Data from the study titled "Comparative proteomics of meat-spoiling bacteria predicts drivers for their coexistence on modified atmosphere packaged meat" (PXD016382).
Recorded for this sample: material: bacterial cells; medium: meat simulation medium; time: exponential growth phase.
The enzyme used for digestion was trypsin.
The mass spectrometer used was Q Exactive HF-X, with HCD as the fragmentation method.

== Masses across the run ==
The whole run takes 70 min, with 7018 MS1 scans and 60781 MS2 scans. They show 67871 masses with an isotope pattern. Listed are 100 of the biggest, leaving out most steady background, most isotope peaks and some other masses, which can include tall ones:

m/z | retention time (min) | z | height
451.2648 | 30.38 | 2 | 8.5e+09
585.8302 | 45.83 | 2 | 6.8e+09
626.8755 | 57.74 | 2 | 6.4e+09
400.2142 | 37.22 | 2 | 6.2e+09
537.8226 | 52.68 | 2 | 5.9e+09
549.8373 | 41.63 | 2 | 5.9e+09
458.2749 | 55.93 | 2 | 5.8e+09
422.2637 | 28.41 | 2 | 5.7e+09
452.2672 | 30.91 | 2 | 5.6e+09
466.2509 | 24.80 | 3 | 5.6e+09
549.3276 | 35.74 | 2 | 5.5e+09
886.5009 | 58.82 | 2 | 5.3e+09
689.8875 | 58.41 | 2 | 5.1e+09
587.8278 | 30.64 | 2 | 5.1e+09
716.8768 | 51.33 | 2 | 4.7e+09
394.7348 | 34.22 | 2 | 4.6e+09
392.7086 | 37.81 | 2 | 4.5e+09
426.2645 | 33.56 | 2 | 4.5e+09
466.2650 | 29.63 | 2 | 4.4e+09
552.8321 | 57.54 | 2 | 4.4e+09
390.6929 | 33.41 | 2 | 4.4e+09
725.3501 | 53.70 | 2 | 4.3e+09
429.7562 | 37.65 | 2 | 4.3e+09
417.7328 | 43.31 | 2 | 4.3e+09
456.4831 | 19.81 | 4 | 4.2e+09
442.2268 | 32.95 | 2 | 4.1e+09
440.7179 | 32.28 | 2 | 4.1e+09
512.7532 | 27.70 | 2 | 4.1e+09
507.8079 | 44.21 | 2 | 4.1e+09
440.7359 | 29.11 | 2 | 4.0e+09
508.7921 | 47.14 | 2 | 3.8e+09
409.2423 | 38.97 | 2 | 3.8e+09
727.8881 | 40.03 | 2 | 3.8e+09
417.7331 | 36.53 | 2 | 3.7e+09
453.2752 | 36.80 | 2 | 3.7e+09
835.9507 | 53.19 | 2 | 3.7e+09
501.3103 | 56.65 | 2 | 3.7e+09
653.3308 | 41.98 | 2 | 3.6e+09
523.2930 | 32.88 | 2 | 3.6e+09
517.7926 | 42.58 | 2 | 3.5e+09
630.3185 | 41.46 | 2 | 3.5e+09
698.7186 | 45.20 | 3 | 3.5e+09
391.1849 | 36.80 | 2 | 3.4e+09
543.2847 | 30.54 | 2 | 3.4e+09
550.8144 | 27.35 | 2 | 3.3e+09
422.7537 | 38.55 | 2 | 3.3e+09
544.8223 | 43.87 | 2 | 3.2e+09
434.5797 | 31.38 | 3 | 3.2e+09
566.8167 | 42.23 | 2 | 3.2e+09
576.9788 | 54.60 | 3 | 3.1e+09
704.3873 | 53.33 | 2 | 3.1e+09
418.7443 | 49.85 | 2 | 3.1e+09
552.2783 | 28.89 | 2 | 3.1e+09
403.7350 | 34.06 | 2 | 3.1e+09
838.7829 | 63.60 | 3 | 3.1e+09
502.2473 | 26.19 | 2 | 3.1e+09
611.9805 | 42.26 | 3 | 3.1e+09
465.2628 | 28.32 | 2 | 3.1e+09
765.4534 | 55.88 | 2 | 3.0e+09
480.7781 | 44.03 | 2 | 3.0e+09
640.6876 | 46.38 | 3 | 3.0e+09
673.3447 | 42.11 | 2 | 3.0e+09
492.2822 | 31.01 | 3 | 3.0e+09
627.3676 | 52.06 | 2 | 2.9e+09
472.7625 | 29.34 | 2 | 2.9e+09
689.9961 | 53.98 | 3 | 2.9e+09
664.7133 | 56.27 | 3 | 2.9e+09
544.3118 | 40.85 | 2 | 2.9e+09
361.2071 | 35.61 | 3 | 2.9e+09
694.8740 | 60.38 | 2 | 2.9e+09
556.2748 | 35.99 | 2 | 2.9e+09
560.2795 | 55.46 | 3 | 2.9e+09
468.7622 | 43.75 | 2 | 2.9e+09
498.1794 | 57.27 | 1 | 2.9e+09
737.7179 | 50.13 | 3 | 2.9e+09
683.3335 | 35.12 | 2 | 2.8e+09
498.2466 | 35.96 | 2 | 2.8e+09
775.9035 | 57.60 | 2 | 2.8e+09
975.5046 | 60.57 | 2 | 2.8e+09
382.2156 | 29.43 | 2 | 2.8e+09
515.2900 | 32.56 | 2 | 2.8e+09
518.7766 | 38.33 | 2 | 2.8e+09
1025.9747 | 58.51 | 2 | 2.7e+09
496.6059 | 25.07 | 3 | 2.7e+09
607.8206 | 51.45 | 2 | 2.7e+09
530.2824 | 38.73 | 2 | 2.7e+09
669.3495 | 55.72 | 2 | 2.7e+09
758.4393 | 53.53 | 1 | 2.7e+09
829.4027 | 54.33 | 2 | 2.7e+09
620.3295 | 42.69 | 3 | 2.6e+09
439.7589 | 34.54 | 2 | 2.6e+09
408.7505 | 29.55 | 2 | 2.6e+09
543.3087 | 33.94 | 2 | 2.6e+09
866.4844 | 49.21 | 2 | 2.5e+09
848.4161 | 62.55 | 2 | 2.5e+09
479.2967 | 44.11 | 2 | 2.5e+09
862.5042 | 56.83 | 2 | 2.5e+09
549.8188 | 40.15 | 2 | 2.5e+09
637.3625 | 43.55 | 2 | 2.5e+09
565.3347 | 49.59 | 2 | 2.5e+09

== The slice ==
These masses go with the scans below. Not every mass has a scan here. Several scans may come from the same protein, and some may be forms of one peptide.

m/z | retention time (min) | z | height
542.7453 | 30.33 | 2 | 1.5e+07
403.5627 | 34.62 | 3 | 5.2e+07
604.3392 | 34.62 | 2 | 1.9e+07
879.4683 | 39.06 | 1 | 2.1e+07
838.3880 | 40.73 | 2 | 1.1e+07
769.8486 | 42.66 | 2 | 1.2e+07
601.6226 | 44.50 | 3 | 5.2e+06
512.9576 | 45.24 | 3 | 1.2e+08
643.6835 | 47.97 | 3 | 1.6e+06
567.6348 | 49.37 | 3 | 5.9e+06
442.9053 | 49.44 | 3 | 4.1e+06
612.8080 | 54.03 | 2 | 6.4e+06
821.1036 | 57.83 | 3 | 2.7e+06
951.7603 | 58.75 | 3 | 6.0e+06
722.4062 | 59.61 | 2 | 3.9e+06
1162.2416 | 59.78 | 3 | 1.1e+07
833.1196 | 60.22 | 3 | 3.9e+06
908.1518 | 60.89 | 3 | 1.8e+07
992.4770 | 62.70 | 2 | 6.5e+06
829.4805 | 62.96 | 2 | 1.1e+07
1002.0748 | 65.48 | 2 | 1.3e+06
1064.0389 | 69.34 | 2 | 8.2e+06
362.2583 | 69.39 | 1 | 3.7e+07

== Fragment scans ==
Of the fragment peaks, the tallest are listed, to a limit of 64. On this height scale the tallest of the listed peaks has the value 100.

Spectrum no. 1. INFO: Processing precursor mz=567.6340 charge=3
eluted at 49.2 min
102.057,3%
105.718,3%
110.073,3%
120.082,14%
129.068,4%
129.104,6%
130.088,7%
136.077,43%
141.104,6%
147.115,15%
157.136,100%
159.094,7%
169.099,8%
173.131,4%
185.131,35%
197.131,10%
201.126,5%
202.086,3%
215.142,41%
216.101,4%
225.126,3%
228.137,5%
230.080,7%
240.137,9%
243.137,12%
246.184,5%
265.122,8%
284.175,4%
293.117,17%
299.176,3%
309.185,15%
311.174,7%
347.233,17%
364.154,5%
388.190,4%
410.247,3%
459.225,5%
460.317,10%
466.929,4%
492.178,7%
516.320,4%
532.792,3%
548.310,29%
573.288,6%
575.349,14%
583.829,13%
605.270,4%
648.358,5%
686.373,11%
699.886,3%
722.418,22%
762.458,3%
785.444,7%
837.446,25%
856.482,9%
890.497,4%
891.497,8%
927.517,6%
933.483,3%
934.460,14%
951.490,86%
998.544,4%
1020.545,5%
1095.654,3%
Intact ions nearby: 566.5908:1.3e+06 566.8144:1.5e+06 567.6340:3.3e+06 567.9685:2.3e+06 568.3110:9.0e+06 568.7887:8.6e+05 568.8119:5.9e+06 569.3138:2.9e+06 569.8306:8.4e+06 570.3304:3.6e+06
Candidates:
#1 EIYEAPAAAVLM(+15.99)AAHK	99%
Protein: Argininosuccinate synthase (argG, A0AB35FXF0)
Ion assignments:
102.057,a1+
110.073,imm. H
129.104,y1-H2O+
130.088,y1-NH3+
136.077,imm. Y
147.115,y1+
215.142,a2+
225.126,b2-H2O+
240.137,APA internal
243.137,b2+
284.175,y2+
311.174,APAA internal
364.154,YEA internal
388.190,b3-H2O+
410.247,PAAAV internal
548.310,y11++
573.288,y5+
583.829,y12++
686.373,y6+
785.444,y7+
856.482,y8+
927.517,y9+
Another precursor seems to contribute: ALNDFDITVK [z=2] - b2+ 185.131, y2+ 246.184, b3+ 299.176, y3+ 347.233, y4+ 460.317, y5+ 575.349, y6+ 722.418, y7+ 837.446, y8+ 951.490

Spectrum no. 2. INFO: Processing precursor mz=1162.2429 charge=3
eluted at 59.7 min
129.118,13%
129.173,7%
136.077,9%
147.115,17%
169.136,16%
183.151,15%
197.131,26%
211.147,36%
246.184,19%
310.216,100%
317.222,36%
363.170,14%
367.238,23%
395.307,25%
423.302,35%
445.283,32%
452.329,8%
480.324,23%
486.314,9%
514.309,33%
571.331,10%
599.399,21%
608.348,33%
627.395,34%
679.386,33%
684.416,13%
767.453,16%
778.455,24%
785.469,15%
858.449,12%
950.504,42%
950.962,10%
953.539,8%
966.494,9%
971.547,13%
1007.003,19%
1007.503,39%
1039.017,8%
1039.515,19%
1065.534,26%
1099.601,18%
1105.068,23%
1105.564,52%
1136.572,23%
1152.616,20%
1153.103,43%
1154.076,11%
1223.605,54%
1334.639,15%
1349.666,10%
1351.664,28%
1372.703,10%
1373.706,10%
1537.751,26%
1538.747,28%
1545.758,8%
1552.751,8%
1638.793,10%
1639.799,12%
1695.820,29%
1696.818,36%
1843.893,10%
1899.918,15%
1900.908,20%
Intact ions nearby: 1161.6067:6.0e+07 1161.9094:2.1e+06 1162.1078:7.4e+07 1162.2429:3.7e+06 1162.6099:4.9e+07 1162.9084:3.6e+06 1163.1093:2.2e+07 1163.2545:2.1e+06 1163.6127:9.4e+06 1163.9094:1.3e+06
Candidates: not identified

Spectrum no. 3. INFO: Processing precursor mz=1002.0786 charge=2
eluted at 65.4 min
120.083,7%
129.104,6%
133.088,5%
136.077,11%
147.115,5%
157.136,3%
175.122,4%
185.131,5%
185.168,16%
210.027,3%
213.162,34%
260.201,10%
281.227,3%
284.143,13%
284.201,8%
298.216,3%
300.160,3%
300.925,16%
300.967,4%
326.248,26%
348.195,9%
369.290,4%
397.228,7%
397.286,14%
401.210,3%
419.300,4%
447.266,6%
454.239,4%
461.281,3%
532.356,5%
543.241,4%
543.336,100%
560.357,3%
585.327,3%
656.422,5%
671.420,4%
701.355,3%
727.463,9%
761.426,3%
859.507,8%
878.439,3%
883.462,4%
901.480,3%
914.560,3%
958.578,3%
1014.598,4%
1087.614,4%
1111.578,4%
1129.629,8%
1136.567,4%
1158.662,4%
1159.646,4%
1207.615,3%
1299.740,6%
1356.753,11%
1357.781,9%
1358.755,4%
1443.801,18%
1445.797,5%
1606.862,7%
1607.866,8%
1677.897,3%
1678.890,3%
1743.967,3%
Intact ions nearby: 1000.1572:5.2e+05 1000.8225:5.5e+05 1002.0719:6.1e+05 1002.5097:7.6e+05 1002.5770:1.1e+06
Candidates:
#1 LVLAYSGGLDTSVAIPWLK	99%
Protein: Argininosuccinate synthase (argG, A0AB35FXF0)
Ion assignments:
129.104,y1-H2O+
136.077,imm. Y
147.115,y1+
157.136,LA-CO internal
185.131,LA internal
185.168,a2+
213.162,b2+
260.201,y2+
284.143,PW internal
284.201,VLA internal
326.248,b3+
348.195,LAY internal
369.290,a4+
397.228,IPW internal
397.286,b4+
447.266,VLAY internal
532.356,a5+
543.336,y4+
560.357,b5+
656.422,y5+
727.463,y6+
761.426,b8+
1014.598,y9+
1129.629,y10+
1299.740,y12+
1356.753,y13+
1443.801,y14+
1606.862,y15+
1607.866,y15+ iso1
1677.897,y16+
1678.890,y16+ iso1
1743.967,b17+

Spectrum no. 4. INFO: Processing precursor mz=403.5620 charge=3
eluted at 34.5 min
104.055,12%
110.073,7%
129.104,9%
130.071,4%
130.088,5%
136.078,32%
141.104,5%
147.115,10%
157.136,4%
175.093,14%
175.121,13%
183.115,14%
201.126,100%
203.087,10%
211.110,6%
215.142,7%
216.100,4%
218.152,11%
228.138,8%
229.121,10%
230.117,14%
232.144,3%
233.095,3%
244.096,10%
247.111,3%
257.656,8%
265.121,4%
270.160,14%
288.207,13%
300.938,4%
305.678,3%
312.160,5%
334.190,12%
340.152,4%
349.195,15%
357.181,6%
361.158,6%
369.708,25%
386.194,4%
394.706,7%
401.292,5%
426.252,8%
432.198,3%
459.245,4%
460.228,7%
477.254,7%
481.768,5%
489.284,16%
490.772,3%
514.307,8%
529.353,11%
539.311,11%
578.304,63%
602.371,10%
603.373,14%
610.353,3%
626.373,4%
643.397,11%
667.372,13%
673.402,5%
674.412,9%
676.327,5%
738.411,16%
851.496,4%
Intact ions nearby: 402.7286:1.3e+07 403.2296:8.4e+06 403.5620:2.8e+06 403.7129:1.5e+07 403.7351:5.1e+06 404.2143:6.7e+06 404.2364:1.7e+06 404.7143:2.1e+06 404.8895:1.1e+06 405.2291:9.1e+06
Candidates:
#1 LNELAGAHGIGR isolated at M+1	99%
Protein: Argininosuccinate synthase (argG, A0AB35FXF0)
Ion assignments:
110.073,imm. H
175.121,y1+
211.110,b2-NH3+
228.138,b2+
232.144,y2+
270.160,y5++
305.678,y6++
334.190,y7++
340.152,b3-NH3+
357.181,b3+
369.708,y8++
394.706,b8-H2O++
426.252,y9++
481.768,y10-H2O++
490.772,y10++
539.311,y5+
610.353,y6+
667.372,y7+
738.411,y8+
851.496,y9+

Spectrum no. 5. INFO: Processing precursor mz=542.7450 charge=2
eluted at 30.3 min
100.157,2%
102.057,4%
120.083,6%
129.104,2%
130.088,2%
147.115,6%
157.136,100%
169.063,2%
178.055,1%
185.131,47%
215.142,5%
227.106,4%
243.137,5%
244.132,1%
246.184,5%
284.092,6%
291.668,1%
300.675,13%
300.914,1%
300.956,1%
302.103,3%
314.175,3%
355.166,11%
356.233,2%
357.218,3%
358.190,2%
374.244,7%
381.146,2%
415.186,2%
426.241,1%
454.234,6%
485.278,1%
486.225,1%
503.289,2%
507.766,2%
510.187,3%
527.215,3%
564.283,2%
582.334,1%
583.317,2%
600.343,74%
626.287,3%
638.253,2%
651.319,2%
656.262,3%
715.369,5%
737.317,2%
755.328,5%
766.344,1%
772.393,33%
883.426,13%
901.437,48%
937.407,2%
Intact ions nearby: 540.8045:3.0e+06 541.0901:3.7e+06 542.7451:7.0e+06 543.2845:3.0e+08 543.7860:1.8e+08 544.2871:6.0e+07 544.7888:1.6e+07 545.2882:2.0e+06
Candidates:
#1 FGNDSPEYR	90%
Protein: Alpha-glucosidase (KII88_00375, A0AB35FWI1)
Ion assignments:
120.083,imm. F
564.283,y4+
651.319,y5+
766.344,y6+
937.407,y8+

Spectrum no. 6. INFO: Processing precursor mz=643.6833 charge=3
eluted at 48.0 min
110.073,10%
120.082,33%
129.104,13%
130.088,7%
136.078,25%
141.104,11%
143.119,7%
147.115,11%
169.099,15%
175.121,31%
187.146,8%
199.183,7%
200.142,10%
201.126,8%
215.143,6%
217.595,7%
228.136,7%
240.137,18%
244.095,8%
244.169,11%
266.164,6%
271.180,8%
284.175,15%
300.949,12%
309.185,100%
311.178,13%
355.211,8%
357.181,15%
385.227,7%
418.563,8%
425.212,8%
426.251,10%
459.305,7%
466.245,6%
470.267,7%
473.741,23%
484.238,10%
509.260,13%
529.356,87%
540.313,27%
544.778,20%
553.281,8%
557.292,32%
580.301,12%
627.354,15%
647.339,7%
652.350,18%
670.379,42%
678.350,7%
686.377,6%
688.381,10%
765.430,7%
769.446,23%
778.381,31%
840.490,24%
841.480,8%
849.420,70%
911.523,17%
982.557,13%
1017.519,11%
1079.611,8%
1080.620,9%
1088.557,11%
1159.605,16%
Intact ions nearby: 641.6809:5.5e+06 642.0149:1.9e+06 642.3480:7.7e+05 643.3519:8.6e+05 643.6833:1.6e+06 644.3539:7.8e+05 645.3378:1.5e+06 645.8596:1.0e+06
Candidates:
#1 SREIYEAPAAAVLMAAHK isolated at M+1	99%
Protein: Argininosuccinate synthase (argG, A0AB35FXF0)
Ion assignments:
110.073,imm. H
129.104,y1-H2O+
130.088,y1-NH3+
136.078,imm. Y
141.104,AP-CO internal
147.115,y1+
169.099,AP internal
240.137,APA internal
266.164,y2-H2O+
284.175,y2+
355.211,y3+
385.227,y7++
425.212,b7++
426.251,y4+
473.741,b8++
509.260,b9++
540.313,y11++
544.778,b10++
557.292,y5+
580.301,b11++
670.379,y6+
686.377,b13++
769.446,y7+
778.381,b6+
840.490,y8+
849.420,b7+
911.523,y9+
982.557,y10+
1017.519,b9+
1079.611,y11+
1080.620,y11+ iso1
1088.557,b10+

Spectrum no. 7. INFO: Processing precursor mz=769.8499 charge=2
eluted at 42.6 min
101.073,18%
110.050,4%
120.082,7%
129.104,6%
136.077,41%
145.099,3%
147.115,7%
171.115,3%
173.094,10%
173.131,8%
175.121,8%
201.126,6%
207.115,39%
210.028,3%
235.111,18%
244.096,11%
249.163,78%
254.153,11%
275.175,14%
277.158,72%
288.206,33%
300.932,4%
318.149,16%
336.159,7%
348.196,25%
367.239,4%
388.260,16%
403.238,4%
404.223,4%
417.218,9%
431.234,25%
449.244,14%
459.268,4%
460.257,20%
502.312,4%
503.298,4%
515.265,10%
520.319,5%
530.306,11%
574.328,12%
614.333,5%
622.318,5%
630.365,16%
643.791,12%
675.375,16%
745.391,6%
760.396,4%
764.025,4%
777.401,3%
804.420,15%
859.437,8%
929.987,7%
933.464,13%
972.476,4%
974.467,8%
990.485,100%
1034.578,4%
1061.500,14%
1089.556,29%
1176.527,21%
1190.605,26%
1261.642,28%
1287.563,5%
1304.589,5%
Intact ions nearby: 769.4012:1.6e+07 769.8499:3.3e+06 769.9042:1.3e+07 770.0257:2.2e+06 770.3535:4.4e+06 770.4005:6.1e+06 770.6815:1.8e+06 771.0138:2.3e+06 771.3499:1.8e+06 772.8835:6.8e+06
Candidates:
#1 SFQDSDNDGIGDLR	99%
Protein: Alpha-glucosidase (KII88_00375, A0AB35FWI1)
Ion assignments:
101.073,imm. Q
120.082,imm. F
175.121,y1+
207.115,a2+
235.111,b2+
288.206,y2+
403.238,y3+
460.257,y4+
630.365,y6+
643.791,y12-H2O++
745.391,y7+
859.437,y8+
974.467,y9+
1061.500,y10+
1176.527,y11+
1287.563,y12-NH3+
1304.589,y12+
Another precursor seems to contribute: LYATVGEETGELGAK [z=2] - y1+ 147.115, y3+ 275.175, b2+ 277.158, b3+ 348.196, y4+ 388.260, b4+ 449.244, y6+ 574.328, y7+ 675.375, y8+ 804.420, y9+ 933.464, y10+ 990.485, y11+ 1089.556, y12+ 1190.605, y13+ 1261.642

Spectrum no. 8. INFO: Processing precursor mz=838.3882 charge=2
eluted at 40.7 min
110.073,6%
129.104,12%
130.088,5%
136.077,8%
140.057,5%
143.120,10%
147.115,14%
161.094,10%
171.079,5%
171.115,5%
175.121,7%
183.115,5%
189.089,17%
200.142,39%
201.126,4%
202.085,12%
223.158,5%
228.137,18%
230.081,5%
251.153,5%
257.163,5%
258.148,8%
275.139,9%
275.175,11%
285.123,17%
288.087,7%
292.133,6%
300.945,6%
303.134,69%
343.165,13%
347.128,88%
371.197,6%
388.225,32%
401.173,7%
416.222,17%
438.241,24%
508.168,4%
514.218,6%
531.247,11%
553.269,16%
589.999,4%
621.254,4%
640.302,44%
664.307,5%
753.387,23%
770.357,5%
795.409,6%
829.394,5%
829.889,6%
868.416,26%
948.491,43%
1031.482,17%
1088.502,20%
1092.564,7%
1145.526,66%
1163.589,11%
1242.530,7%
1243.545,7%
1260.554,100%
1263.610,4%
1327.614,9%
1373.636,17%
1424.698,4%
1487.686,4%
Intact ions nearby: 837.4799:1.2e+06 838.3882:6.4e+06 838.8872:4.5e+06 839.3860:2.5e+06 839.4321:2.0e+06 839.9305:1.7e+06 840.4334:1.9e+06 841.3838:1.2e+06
Candidates:
#1 TSNIDGGYDISDYQK	99%
Protein: Alpha-glucosidase (KII88_00375, A0AB35FWI1)
Ion assignments:
129.104,y1-H2O+
130.088,y1-NH3+
136.077,imm. Y
147.115,y1+
161.094,a2+
171.079,b2-H2O+
183.115,IS-H2O internal
189.089,b2+
200.142,NI-CO internal
201.126,IS internal
202.085,SN internal
228.137,NI internal
230.081,DGG internal
257.163,y2-H2O+
258.148,y2-NH3+
275.139,a3+
275.175,y2+
285.123,b3-H2O+
292.133,YQ internal
303.134,b3+
343.165,NID internal
388.225,a4+
416.222,b4+
438.241,y3+
514.218,b5-NH3+
531.247,b5+
553.269,y4+
640.302,y5+
753.387,y6+
868.416,y7+
1031.482,y8+
1088.502,y9+
1145.526,y10+
1260.554,y11+
1373.636,y12+
1487.686,y13+

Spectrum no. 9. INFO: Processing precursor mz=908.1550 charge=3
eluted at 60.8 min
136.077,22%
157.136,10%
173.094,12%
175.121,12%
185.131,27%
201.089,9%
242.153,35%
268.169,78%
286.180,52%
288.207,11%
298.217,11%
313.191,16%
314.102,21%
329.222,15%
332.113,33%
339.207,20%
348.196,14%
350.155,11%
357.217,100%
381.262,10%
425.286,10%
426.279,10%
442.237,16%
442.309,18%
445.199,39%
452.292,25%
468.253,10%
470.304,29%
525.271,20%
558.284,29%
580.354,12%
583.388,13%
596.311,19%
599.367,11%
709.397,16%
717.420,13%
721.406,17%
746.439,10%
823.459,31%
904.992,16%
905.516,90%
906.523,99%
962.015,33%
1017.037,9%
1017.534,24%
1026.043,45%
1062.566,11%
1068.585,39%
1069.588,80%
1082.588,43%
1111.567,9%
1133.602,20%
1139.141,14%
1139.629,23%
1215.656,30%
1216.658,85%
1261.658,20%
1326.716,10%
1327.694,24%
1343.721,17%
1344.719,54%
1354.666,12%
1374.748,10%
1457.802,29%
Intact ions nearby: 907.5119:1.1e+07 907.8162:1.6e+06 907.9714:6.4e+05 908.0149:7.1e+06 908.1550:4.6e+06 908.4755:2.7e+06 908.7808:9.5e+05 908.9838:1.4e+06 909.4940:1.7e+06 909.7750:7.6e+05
Candidates:
#1 DSELLIQNYPDVTSSLLRPYEIR isolated at M+1	90%
Protein: Alpha-glucosidase (KII88_00375, A0AB35FWI1)
Ion assignments:
136.077,imm. Y
175.121,y1+
288.207,y2+
314.102,b3-H2O+
332.113,b3+
445.199,b4+
558.284,b5+
717.420,y12++
823.459,y14++
904.992,y15++
962.015,y16++
1017.037,y17-H2O++
1017.534,y17-NH3++
1026.043,y17++
1062.566,b19-H2O++
1082.588,y18++

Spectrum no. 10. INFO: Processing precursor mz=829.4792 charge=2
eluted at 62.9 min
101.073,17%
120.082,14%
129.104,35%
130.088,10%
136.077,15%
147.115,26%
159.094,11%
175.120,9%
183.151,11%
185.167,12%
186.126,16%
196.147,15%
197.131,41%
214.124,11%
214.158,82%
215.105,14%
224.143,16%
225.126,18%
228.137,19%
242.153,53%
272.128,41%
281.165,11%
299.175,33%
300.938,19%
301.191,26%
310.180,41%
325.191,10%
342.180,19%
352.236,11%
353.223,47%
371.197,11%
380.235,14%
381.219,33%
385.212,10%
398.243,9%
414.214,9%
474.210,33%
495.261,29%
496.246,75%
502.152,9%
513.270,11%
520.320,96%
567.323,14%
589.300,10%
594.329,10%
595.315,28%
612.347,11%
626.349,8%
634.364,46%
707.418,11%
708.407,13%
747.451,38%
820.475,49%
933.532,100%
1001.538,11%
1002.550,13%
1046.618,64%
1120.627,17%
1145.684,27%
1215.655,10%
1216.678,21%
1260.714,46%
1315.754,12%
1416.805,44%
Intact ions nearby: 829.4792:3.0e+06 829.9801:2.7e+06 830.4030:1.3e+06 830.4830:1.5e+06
Candidates:
#1 QLGVDVIWLNPIYK	99%
Protein: Alpha-glucosidase (KII88_00375, A0AB35FWI1)
Ion assignments:
101.073,a1+
129.104,y1-H2O+
130.088,y1-NH3+
136.077,imm. Y
147.115,y1+
159.094,imm. W
214.158,a2+
215.105,VD internal
224.143,b2-H2O+
225.126,b2-NH3+
228.137,LN internal
242.153,b2+
272.128,GVD internal
281.165,b3-H2O+
299.175,b3+
310.180,y2+
325.191,LNP internal
371.197,GVDV internal
380.235,b4-H2O+
381.219,b4-NH3+
385.212,LGVD internal
398.243,b4+
495.261,b5-H2O+
496.246,b5-NH3+
513.270,b5+
520.320,y4+
594.329,b6-H2O+
595.315,b6-NH3+
612.347,b6+
634.364,y5+
707.418,b7-H2O+
708.407,b7-NH3+
747.451,y6+
820.475,prec-H2O++
933.532,y7+
1046.618,y8+
1120.627,b10-H2O+
1145.684,y9+
1260.714,y10+
1416.805,y12+

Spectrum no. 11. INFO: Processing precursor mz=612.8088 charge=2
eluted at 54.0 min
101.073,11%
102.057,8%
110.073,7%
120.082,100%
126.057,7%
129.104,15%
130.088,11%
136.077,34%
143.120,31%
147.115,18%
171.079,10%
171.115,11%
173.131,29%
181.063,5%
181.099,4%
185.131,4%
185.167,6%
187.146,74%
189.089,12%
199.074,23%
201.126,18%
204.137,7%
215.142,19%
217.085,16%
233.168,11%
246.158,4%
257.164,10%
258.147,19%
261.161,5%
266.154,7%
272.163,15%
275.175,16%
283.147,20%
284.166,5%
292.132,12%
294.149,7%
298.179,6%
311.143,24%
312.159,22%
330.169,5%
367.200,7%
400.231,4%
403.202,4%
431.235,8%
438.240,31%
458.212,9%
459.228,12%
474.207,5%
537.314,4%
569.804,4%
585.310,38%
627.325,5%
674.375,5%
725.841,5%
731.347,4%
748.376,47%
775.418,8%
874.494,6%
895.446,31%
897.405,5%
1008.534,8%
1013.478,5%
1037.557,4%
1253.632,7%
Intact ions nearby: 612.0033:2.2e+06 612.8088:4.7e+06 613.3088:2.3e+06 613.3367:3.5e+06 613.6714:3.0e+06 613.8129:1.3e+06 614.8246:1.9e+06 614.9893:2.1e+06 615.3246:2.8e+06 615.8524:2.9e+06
Candidates:
#1 ESLFYFYQK	99%
Protein: Alpha-glucosidase (KII88_00375, A0AB35FWI1)
Ion assignments:
101.073,imm. Q
102.057,a1+
120.082,imm. F
129.104,y1-H2O+
130.088,y1-NH3+
136.077,imm. Y
147.115,y1+
173.131,SL-CO internal
189.089,a2+
199.074,b2-H2O+
201.126,SL internal
217.085,b2+
233.168,LF-CO internal
257.164,y2-H2O+
258.147,y2-NH3+
261.161,LF internal
275.175,y2+
283.147,FY-CO internal
292.132,YQ internal
311.143,FY internal
312.159,b3-H2O+
330.169,b3+
438.240,y3+
458.212,FYF internal
459.228,b4-H2O+
474.207,YFY internal
585.310,y4+
731.347,y5-NH3+
748.376,y5+
895.446,y6+
1008.534,y7+
Another precursor seems to contribute: TITVAVDTYVTHAVYGK [z=3] - y2+ 204.137, b2+ 215.142, y3+ 367.200, y5+ 537.314, y6+ 674.375, y7+ 775.418, y8+ 874.494, y9+ 1037.557, y11+ 1253.632

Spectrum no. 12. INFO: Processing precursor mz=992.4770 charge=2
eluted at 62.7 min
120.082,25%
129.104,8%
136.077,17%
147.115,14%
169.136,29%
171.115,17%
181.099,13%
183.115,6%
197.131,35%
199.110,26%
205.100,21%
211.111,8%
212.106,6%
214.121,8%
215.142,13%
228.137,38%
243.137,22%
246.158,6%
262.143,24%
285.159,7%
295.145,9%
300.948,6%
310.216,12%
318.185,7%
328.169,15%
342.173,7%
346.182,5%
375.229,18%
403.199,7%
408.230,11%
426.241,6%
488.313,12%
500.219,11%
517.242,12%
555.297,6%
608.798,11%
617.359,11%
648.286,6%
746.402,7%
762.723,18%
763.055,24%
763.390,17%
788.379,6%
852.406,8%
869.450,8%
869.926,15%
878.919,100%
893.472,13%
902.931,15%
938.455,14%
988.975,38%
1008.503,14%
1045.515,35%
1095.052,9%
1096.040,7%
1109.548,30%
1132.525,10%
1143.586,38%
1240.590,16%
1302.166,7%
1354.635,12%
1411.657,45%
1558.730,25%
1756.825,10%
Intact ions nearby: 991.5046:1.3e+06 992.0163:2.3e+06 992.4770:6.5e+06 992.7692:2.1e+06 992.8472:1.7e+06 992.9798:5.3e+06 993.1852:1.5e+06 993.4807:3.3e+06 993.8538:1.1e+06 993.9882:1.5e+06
Candidates:
#1 INPTFGNMTDFEELLDK	90%
Protein: Alpha-glucosidase (KII88_00375, A0AB35FWI1)
Ion assignments:
120.082,imm. F
129.104,y1-H2O+
147.115,y1+
171.115,PT-CO internal
181.099,PT-H2O internal
199.110,PT internal
205.100,FG internal
211.111,b2-NH3+
212.106,NP internal
215.142,EL-CO internal
228.137,b2+
243.137,EL internal
262.143,y2+
328.169,PTF-H2O internal
346.182,PTF internal
375.229,y3+
403.199,PTFG internal
408.230,b4-H2O+
426.241,b4+
488.313,y4+
555.297,b5-H2O+
617.359,y5+
648.286,PTFGNM internal
746.402,y6+
878.919,y15++
893.472,y7+
1008.503,y8+
1109.548,y9+
1240.590,y10+
1354.635,y11+
1411.657,y12+
1558.730,y13+
1756.825,y15+

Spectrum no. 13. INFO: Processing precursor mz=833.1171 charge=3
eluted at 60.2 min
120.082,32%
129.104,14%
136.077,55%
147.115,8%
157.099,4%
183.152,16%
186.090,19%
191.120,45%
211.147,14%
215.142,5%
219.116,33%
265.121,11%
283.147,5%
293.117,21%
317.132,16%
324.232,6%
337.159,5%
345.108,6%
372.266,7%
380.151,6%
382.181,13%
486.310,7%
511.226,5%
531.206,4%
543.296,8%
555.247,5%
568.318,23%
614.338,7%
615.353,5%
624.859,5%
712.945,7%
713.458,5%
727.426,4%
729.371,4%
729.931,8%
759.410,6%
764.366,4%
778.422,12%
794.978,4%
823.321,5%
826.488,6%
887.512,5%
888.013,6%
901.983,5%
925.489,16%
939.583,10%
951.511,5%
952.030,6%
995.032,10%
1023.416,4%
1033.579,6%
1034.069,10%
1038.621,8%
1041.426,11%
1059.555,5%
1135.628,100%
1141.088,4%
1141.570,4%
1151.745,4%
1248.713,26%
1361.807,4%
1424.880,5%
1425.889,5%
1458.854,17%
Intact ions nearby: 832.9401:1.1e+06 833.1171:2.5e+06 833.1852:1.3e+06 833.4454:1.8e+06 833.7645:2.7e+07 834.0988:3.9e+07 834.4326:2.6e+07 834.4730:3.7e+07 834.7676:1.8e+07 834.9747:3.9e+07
Candidates:
#1 ANMLYEGEYPMVSALSRPLIIK isolated at M+2	90%
Protein: Argininosuccinate synthase (argG, A0AB35FXF0)
Ion assignments:
129.104,y1-H2O+
136.077,imm. Y
147.115,y1+
186.090,b2+
317.132,b3+
712.945,y13++
887.512,y16++
888.013,y16++ iso1
952.030,y17++
1424.880,y13+
1425.889,y13+ iso1

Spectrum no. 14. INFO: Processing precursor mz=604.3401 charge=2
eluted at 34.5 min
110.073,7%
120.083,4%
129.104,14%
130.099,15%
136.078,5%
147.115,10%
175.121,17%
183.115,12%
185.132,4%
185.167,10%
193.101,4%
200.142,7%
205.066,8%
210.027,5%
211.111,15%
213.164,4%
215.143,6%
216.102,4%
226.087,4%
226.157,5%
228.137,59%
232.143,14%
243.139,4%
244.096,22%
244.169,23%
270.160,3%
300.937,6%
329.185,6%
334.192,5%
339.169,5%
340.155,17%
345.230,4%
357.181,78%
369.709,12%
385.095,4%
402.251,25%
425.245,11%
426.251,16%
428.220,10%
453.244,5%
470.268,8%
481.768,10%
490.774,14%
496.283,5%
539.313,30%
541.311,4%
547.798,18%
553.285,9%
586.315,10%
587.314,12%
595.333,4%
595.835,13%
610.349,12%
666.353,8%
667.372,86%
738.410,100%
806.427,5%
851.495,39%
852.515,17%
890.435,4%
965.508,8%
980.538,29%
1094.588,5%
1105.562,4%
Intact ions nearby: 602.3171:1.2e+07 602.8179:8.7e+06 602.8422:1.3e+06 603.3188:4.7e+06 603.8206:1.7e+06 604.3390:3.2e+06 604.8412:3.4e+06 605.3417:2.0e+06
Candidates:
#1 LNELAGAHGIGR	99%
Protein: Argininosuccinate synthase (argG, A0AB35FXF0)
Ion assignments:
110.073,imm. H
175.121,y1+
185.132,LA internal
200.142,a2+
211.111,b2-NH3+
215.143,EL-CO internal
216.102,NE-CO internal
226.087,NE-H2O internal
228.137,b2+
232.143,y2+
243.139,EL internal
244.096,NE internal
329.185,a3+
334.192,y7++
339.169,b3-H2O+
340.155,b3-NH3+
345.230,y3+
357.181,b3+
369.709,y8++
402.251,y4+
426.251,y9++
428.220,NELA internal
453.244,b4-NH3+
470.268,b4+
481.768,y10-H2O++
490.774,y10++
539.313,y5+
541.311,b5+
547.798,y11++
595.333,prec-H2O++
610.349,y6+
667.372,y7+
738.410,y8+
806.427,b8+
851.495,y9+
980.538,y10+
1094.588,y11+

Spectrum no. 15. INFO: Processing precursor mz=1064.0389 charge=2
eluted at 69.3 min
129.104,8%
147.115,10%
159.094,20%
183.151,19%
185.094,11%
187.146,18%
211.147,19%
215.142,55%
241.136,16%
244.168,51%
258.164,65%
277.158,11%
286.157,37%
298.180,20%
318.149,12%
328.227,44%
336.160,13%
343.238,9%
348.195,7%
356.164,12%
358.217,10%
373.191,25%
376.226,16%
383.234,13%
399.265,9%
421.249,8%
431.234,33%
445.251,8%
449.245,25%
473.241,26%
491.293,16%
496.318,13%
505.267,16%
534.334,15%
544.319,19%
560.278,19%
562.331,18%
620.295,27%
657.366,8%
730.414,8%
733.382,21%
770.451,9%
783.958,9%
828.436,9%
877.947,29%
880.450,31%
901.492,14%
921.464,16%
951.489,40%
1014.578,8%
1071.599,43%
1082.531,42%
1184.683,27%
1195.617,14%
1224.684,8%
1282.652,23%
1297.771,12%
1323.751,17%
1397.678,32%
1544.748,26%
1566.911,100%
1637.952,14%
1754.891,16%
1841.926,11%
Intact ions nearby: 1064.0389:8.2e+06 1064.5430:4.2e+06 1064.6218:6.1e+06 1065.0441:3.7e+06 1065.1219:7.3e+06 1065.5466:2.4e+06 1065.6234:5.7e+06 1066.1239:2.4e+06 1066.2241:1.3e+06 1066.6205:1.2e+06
Candidates:
#1 WVSPLFDSLMAFIDETQK	99%
Protein: Argininosuccinate synthase (argG, A0AB35FXF0)
Ion assignments:
129.104,y1-H2O+
147.115,y1+
159.094,imm. W
258.164,a2+
286.157,b2+
298.180,SPL internal
358.217,y3-H2O+
373.191,b3+
376.226,y3+
445.251,SPLF internal
473.241,PLFD internal
505.267,y4+
560.278,PLFDS internal
620.295,y5+
733.382,y6+
877.947,y15++
880.450,y7+
921.464,y16++
951.489,y8+
1082.531,y9+
1195.617,y10+
1282.652,y11+
1397.678,y12+
1544.748,y13+
1754.891,y15+
1841.926,y16+

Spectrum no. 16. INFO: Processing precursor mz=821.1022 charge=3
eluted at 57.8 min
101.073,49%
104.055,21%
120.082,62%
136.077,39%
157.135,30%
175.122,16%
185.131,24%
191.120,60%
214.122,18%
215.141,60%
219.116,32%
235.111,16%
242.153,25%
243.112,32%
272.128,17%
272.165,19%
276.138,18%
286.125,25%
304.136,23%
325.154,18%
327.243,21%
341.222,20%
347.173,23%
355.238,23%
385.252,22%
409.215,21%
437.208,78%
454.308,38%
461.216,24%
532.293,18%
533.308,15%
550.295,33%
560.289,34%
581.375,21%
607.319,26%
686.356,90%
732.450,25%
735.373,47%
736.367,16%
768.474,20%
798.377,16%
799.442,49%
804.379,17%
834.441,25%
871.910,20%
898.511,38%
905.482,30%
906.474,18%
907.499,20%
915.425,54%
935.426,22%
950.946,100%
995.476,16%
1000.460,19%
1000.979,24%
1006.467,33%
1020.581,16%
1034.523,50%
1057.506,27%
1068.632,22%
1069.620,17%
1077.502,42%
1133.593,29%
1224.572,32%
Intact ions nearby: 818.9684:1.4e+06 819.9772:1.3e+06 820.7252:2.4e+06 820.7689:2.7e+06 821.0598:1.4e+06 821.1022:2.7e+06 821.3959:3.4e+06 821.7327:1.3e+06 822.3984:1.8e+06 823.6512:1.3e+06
Candidates:
#1 DVAHFKPM(+15.99)IEQQLANLVYEAK isolated at M+1	50%
#2 anything else	50%
Protein: Argininosuccinate synthase (argG, A0AB35FXF0), if the peptide is right
Ion assignments:
104.055,imm. M
120.082,imm. F
136.077,imm. Y
907.499,y8+
1020.581,y9+

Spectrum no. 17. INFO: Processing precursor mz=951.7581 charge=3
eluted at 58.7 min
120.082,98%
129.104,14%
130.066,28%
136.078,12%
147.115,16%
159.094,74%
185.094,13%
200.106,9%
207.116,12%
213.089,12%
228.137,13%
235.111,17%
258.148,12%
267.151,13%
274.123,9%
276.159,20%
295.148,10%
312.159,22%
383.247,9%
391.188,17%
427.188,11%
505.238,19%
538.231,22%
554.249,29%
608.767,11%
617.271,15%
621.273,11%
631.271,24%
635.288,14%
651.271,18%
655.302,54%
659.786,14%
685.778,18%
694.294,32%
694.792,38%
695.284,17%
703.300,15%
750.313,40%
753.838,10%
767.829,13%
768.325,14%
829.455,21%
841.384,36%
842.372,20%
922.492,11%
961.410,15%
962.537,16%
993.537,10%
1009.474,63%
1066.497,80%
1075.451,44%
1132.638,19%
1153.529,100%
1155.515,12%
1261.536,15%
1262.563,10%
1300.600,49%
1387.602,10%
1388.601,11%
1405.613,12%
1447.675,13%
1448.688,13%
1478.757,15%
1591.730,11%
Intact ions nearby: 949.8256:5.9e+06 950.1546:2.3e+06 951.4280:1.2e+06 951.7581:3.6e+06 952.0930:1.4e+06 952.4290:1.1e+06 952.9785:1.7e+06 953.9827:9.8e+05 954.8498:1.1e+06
Candidates:
#1 DPVDGHEPNNWGSFFSGPAWTYDEK isolated at M+1	99%
Protein: Alpha-glucosidase (KII88_00375, A0AB35FWI1)
Ion assignments:
120.082,imm. F
129.104,y1-H2O+
130.066,y2-NH3++
136.078,imm. Y
147.115,y1+
159.094,imm. W
185.094,a2+
207.116,SF-CO internal
213.089,b2+
235.111,SF internal
258.148,y2-H2O+
267.151,FF-CO internal
276.159,y2+
295.148,FF internal
312.159,b3+
391.188,y3+
427.188,b4+
505.238,y8++
538.231,b10++
554.249,y4+
621.273,b6+
631.271,b11++
635.288,PVDGHE internal
651.271,b12-NH3++
655.302,y5+
659.786,b12++
694.294,b13-H2O++
694.792,b13-NH3++
703.300,b13++
750.313,b7+
767.829,b14-H2O++
768.325,b14-NH3++
841.384,y6+
961.410,b9+
1009.474,y8+
1066.497,y9+
1075.451,b10+
1153.529,y10+
1261.536,b11+
1300.600,y11+
1405.613,b13+
1447.675,y12+
1448.688,y12+ iso1
1591.730,y14+

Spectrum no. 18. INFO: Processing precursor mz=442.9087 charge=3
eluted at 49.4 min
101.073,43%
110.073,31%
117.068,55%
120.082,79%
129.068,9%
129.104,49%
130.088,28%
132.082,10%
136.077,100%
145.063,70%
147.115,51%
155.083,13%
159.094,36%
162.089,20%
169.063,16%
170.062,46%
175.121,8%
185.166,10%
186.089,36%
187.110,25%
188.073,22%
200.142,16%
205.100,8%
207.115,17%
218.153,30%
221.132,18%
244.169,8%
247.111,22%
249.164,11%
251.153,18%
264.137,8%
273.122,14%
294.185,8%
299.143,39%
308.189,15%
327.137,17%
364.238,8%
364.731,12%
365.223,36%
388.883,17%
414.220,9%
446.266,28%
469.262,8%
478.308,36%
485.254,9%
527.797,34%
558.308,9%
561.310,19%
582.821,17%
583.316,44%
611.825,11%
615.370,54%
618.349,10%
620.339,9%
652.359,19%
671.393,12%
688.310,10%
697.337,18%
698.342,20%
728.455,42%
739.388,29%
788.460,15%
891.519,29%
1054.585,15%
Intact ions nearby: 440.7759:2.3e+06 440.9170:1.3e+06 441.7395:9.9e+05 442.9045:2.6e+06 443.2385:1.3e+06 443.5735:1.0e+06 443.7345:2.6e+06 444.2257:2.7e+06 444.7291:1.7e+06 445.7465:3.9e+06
Candidates:
#1 SGQYYLHLFAK	90%
Protein: Alpha-glucosidase (KII88_00375, A0AB35FWI1)
Ion assignments:
101.073,imm. Q
110.073,imm. H
117.068,a2+
120.082,imm. F
129.104,y1-H2O+
130.088,y1-NH3+
136.077,imm. Y
145.063,b2+
147.115,y1+
186.089,GQ internal
200.142,y2-H2O+
218.153,y2+
251.153,LH internal
273.122,b3+
299.143,YY-CO internal
308.189,y5++
327.137,YY internal
364.238,LHL internal
364.731,y6++
365.223,y3+
414.220,YLH internal
446.266,y7++
469.262,HLFA internal
478.308,y4+
527.797,y8++
583.316,y9-NH3++
611.825,y10-NH3++
615.370,y5+
620.339,y10++
728.455,y6+
891.519,y7+
1054.585,y8+

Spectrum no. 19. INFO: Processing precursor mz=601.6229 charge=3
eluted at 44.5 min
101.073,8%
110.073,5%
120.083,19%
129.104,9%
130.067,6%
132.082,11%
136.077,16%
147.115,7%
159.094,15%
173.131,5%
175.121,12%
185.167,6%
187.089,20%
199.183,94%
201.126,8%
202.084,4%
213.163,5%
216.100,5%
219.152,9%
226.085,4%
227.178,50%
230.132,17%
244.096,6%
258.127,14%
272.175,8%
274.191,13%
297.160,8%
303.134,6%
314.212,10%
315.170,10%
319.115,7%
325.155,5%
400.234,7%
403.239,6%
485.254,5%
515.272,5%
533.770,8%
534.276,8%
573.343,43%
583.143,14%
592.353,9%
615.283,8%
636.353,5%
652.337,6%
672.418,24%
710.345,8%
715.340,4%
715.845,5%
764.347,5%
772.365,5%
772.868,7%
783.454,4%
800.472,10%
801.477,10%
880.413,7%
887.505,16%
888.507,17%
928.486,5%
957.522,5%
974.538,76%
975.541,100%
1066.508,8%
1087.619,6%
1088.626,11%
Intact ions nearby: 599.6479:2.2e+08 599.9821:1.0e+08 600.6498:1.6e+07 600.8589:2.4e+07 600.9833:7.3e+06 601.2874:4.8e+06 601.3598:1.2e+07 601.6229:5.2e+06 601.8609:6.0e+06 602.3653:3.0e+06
Candidates:
#1 AWNSLYWNNHDQPR isolated at M+2	90%
Protein: Alpha-glucosidase (KII88_00375, A0AB35FWI1)
Ion assignments:
101.073,imm. Q
110.073,imm. H
136.077,imm. Y
159.094,imm. W
175.121,y1+
230.132,a2+
258.127,b2+
272.175,y2+
400.234,y3+
615.283,y9++
715.340,y11++
715.845,y11++ iso1
772.365,y12++
772.868,y12++ iso1
880.413,y7+

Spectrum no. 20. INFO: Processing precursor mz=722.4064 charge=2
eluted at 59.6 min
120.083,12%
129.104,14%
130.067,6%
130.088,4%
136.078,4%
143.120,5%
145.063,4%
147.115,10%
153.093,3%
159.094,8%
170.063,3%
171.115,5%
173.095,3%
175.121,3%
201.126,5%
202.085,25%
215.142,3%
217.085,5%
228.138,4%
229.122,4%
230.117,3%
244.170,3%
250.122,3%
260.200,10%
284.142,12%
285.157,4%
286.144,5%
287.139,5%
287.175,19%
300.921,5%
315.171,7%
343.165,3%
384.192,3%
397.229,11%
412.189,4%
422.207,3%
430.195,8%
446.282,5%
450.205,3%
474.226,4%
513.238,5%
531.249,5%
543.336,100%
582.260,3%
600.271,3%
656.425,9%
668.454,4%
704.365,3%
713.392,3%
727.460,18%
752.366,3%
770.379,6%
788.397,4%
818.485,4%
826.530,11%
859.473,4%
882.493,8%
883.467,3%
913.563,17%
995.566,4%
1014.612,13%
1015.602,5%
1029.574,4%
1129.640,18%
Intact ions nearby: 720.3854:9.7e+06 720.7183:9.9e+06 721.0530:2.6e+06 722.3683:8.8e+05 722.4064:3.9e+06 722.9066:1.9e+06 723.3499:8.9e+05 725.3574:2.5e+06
Against scan 3, this peptide measures about 559.34 Da lighter. The peaks in common include that scan's y1+, y2+, y4+, y5+, y6+, y9+ and y10+. Moved by the same mass: that scan's b8+ to 202.085 (b3+ here).
Candidates:
#1 SGGLDTSVAIPWLK	99%
Protein: Argininosuccinate synthase (argG, A0AB35FXF0)
Ion assignments:
129.104,y1-H2O+
130.088,y1-NH3+
143.120,GL-CO internal
145.063,b2+
147.115,y1+
159.094,imm. W
171.115,GL internal
201.126,LD-CO internal
202.085,b3+
217.085,DT internal
228.138,GGL internal
229.122,LD internal
260.200,y2+
284.142,PW internal
286.144,GLD internal
287.175,a4+
315.171,b4+
343.165,GGLD internal
397.229,IPW internal
412.189,b5-H2O+
430.195,b5+
446.282,y3+
513.238,b6-H2O+
531.249,b6+
543.336,y4+
600.271,b7-H2O+
656.425,y5+
727.460,y6+
770.379,b9-H2O+
788.397,b9+
826.530,y7+
883.467,b10-H2O+
913.563,y8+
1014.612,y9+
1129.640,y10+

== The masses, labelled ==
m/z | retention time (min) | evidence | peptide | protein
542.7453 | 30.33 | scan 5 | FGNDSPEYR | Alpha-glucosidase (A0AB35FWI1)
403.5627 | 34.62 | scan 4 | LNELAGAHGIGR isolated at M+1 | argG
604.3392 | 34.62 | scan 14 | LNELAGAHGIGR | argG
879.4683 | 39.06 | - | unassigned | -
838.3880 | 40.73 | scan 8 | TSNIDGGYDISDYQK | Alpha-glucosidase (A0AB35FWI1)
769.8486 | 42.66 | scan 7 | SFQDSDNDGIGDLR | Alpha-glucosidase (A0AB35FWI1)
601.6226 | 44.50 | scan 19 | AWNSLYWNNHDQPR isolated at M+2 | Alpha-glucosidase (A0AB35FWI1)
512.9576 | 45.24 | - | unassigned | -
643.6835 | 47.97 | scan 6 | SREIYEAPAAAVLMAAHK isolated at M+1 | argG
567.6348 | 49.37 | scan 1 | EIYEAPAAAVLM(+15.99)AAHK | argG
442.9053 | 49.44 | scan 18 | SGQYYLHLFAK | Alpha-glucosidase (A0AB35FWI1)
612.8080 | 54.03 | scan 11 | ESLFYFYQK | Alpha-glucosidase (A0AB35FWI1)
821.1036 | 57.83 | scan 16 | DVAHFKPM(+15.99)IEQQLANLVYEAK isolated at M+1 (uncertain) | argG, if the peptide is right
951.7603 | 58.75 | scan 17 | DPVDGHEPNNWGSFFSGPAWTYDEK isolated at M+1 | Alpha-glucosidase (A0AB35FWI1)
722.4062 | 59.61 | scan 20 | SGGLDTSVAIPWLK | argG
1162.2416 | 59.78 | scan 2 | unassigned | -
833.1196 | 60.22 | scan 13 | ANMLYEGEYPMVSALSRPLIIK isolated at M+2 | argG
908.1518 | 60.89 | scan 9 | DSELLIQNYPDVTSSLLRPYEIR isolated at M+1 | Alpha-glucosidase (A0AB35FWI1)
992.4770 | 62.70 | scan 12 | INPTFGNMTDFEELLDK | Alpha-glucosidase (A0AB35FWI1)
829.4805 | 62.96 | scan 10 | QLGVDVIWLNPIYK | Alpha-glucosidase (A0AB35FWI1)
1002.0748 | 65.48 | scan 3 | LVLAYSGGLDTSVAIPWLK | argG
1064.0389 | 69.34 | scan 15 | WVSPLFDSLMAFIDETQK | argG
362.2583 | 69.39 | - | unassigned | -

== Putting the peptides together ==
- Scans 1, 3, 4, 6, 13, 14, 15 and 20: 7 peptides of Argininosuccinate synthase (argG, A0AB35FXF0). These scans cover residues 5-23, 78-99, 243-254, 267-284 and 315-332 of its 408 residues. Scan 16 may belong here too.
- Scans 5, 7, 8, 9, 10, 11, 12, 17, 18 and 19: 10 peptides of Alpha-glucosidase (KII88_00375, A0AB35FWI1). These scans cover residues 19-32, 43-88, 133-168, 326-339, 344-352, 467-475 and 535-557 of its 563 residues.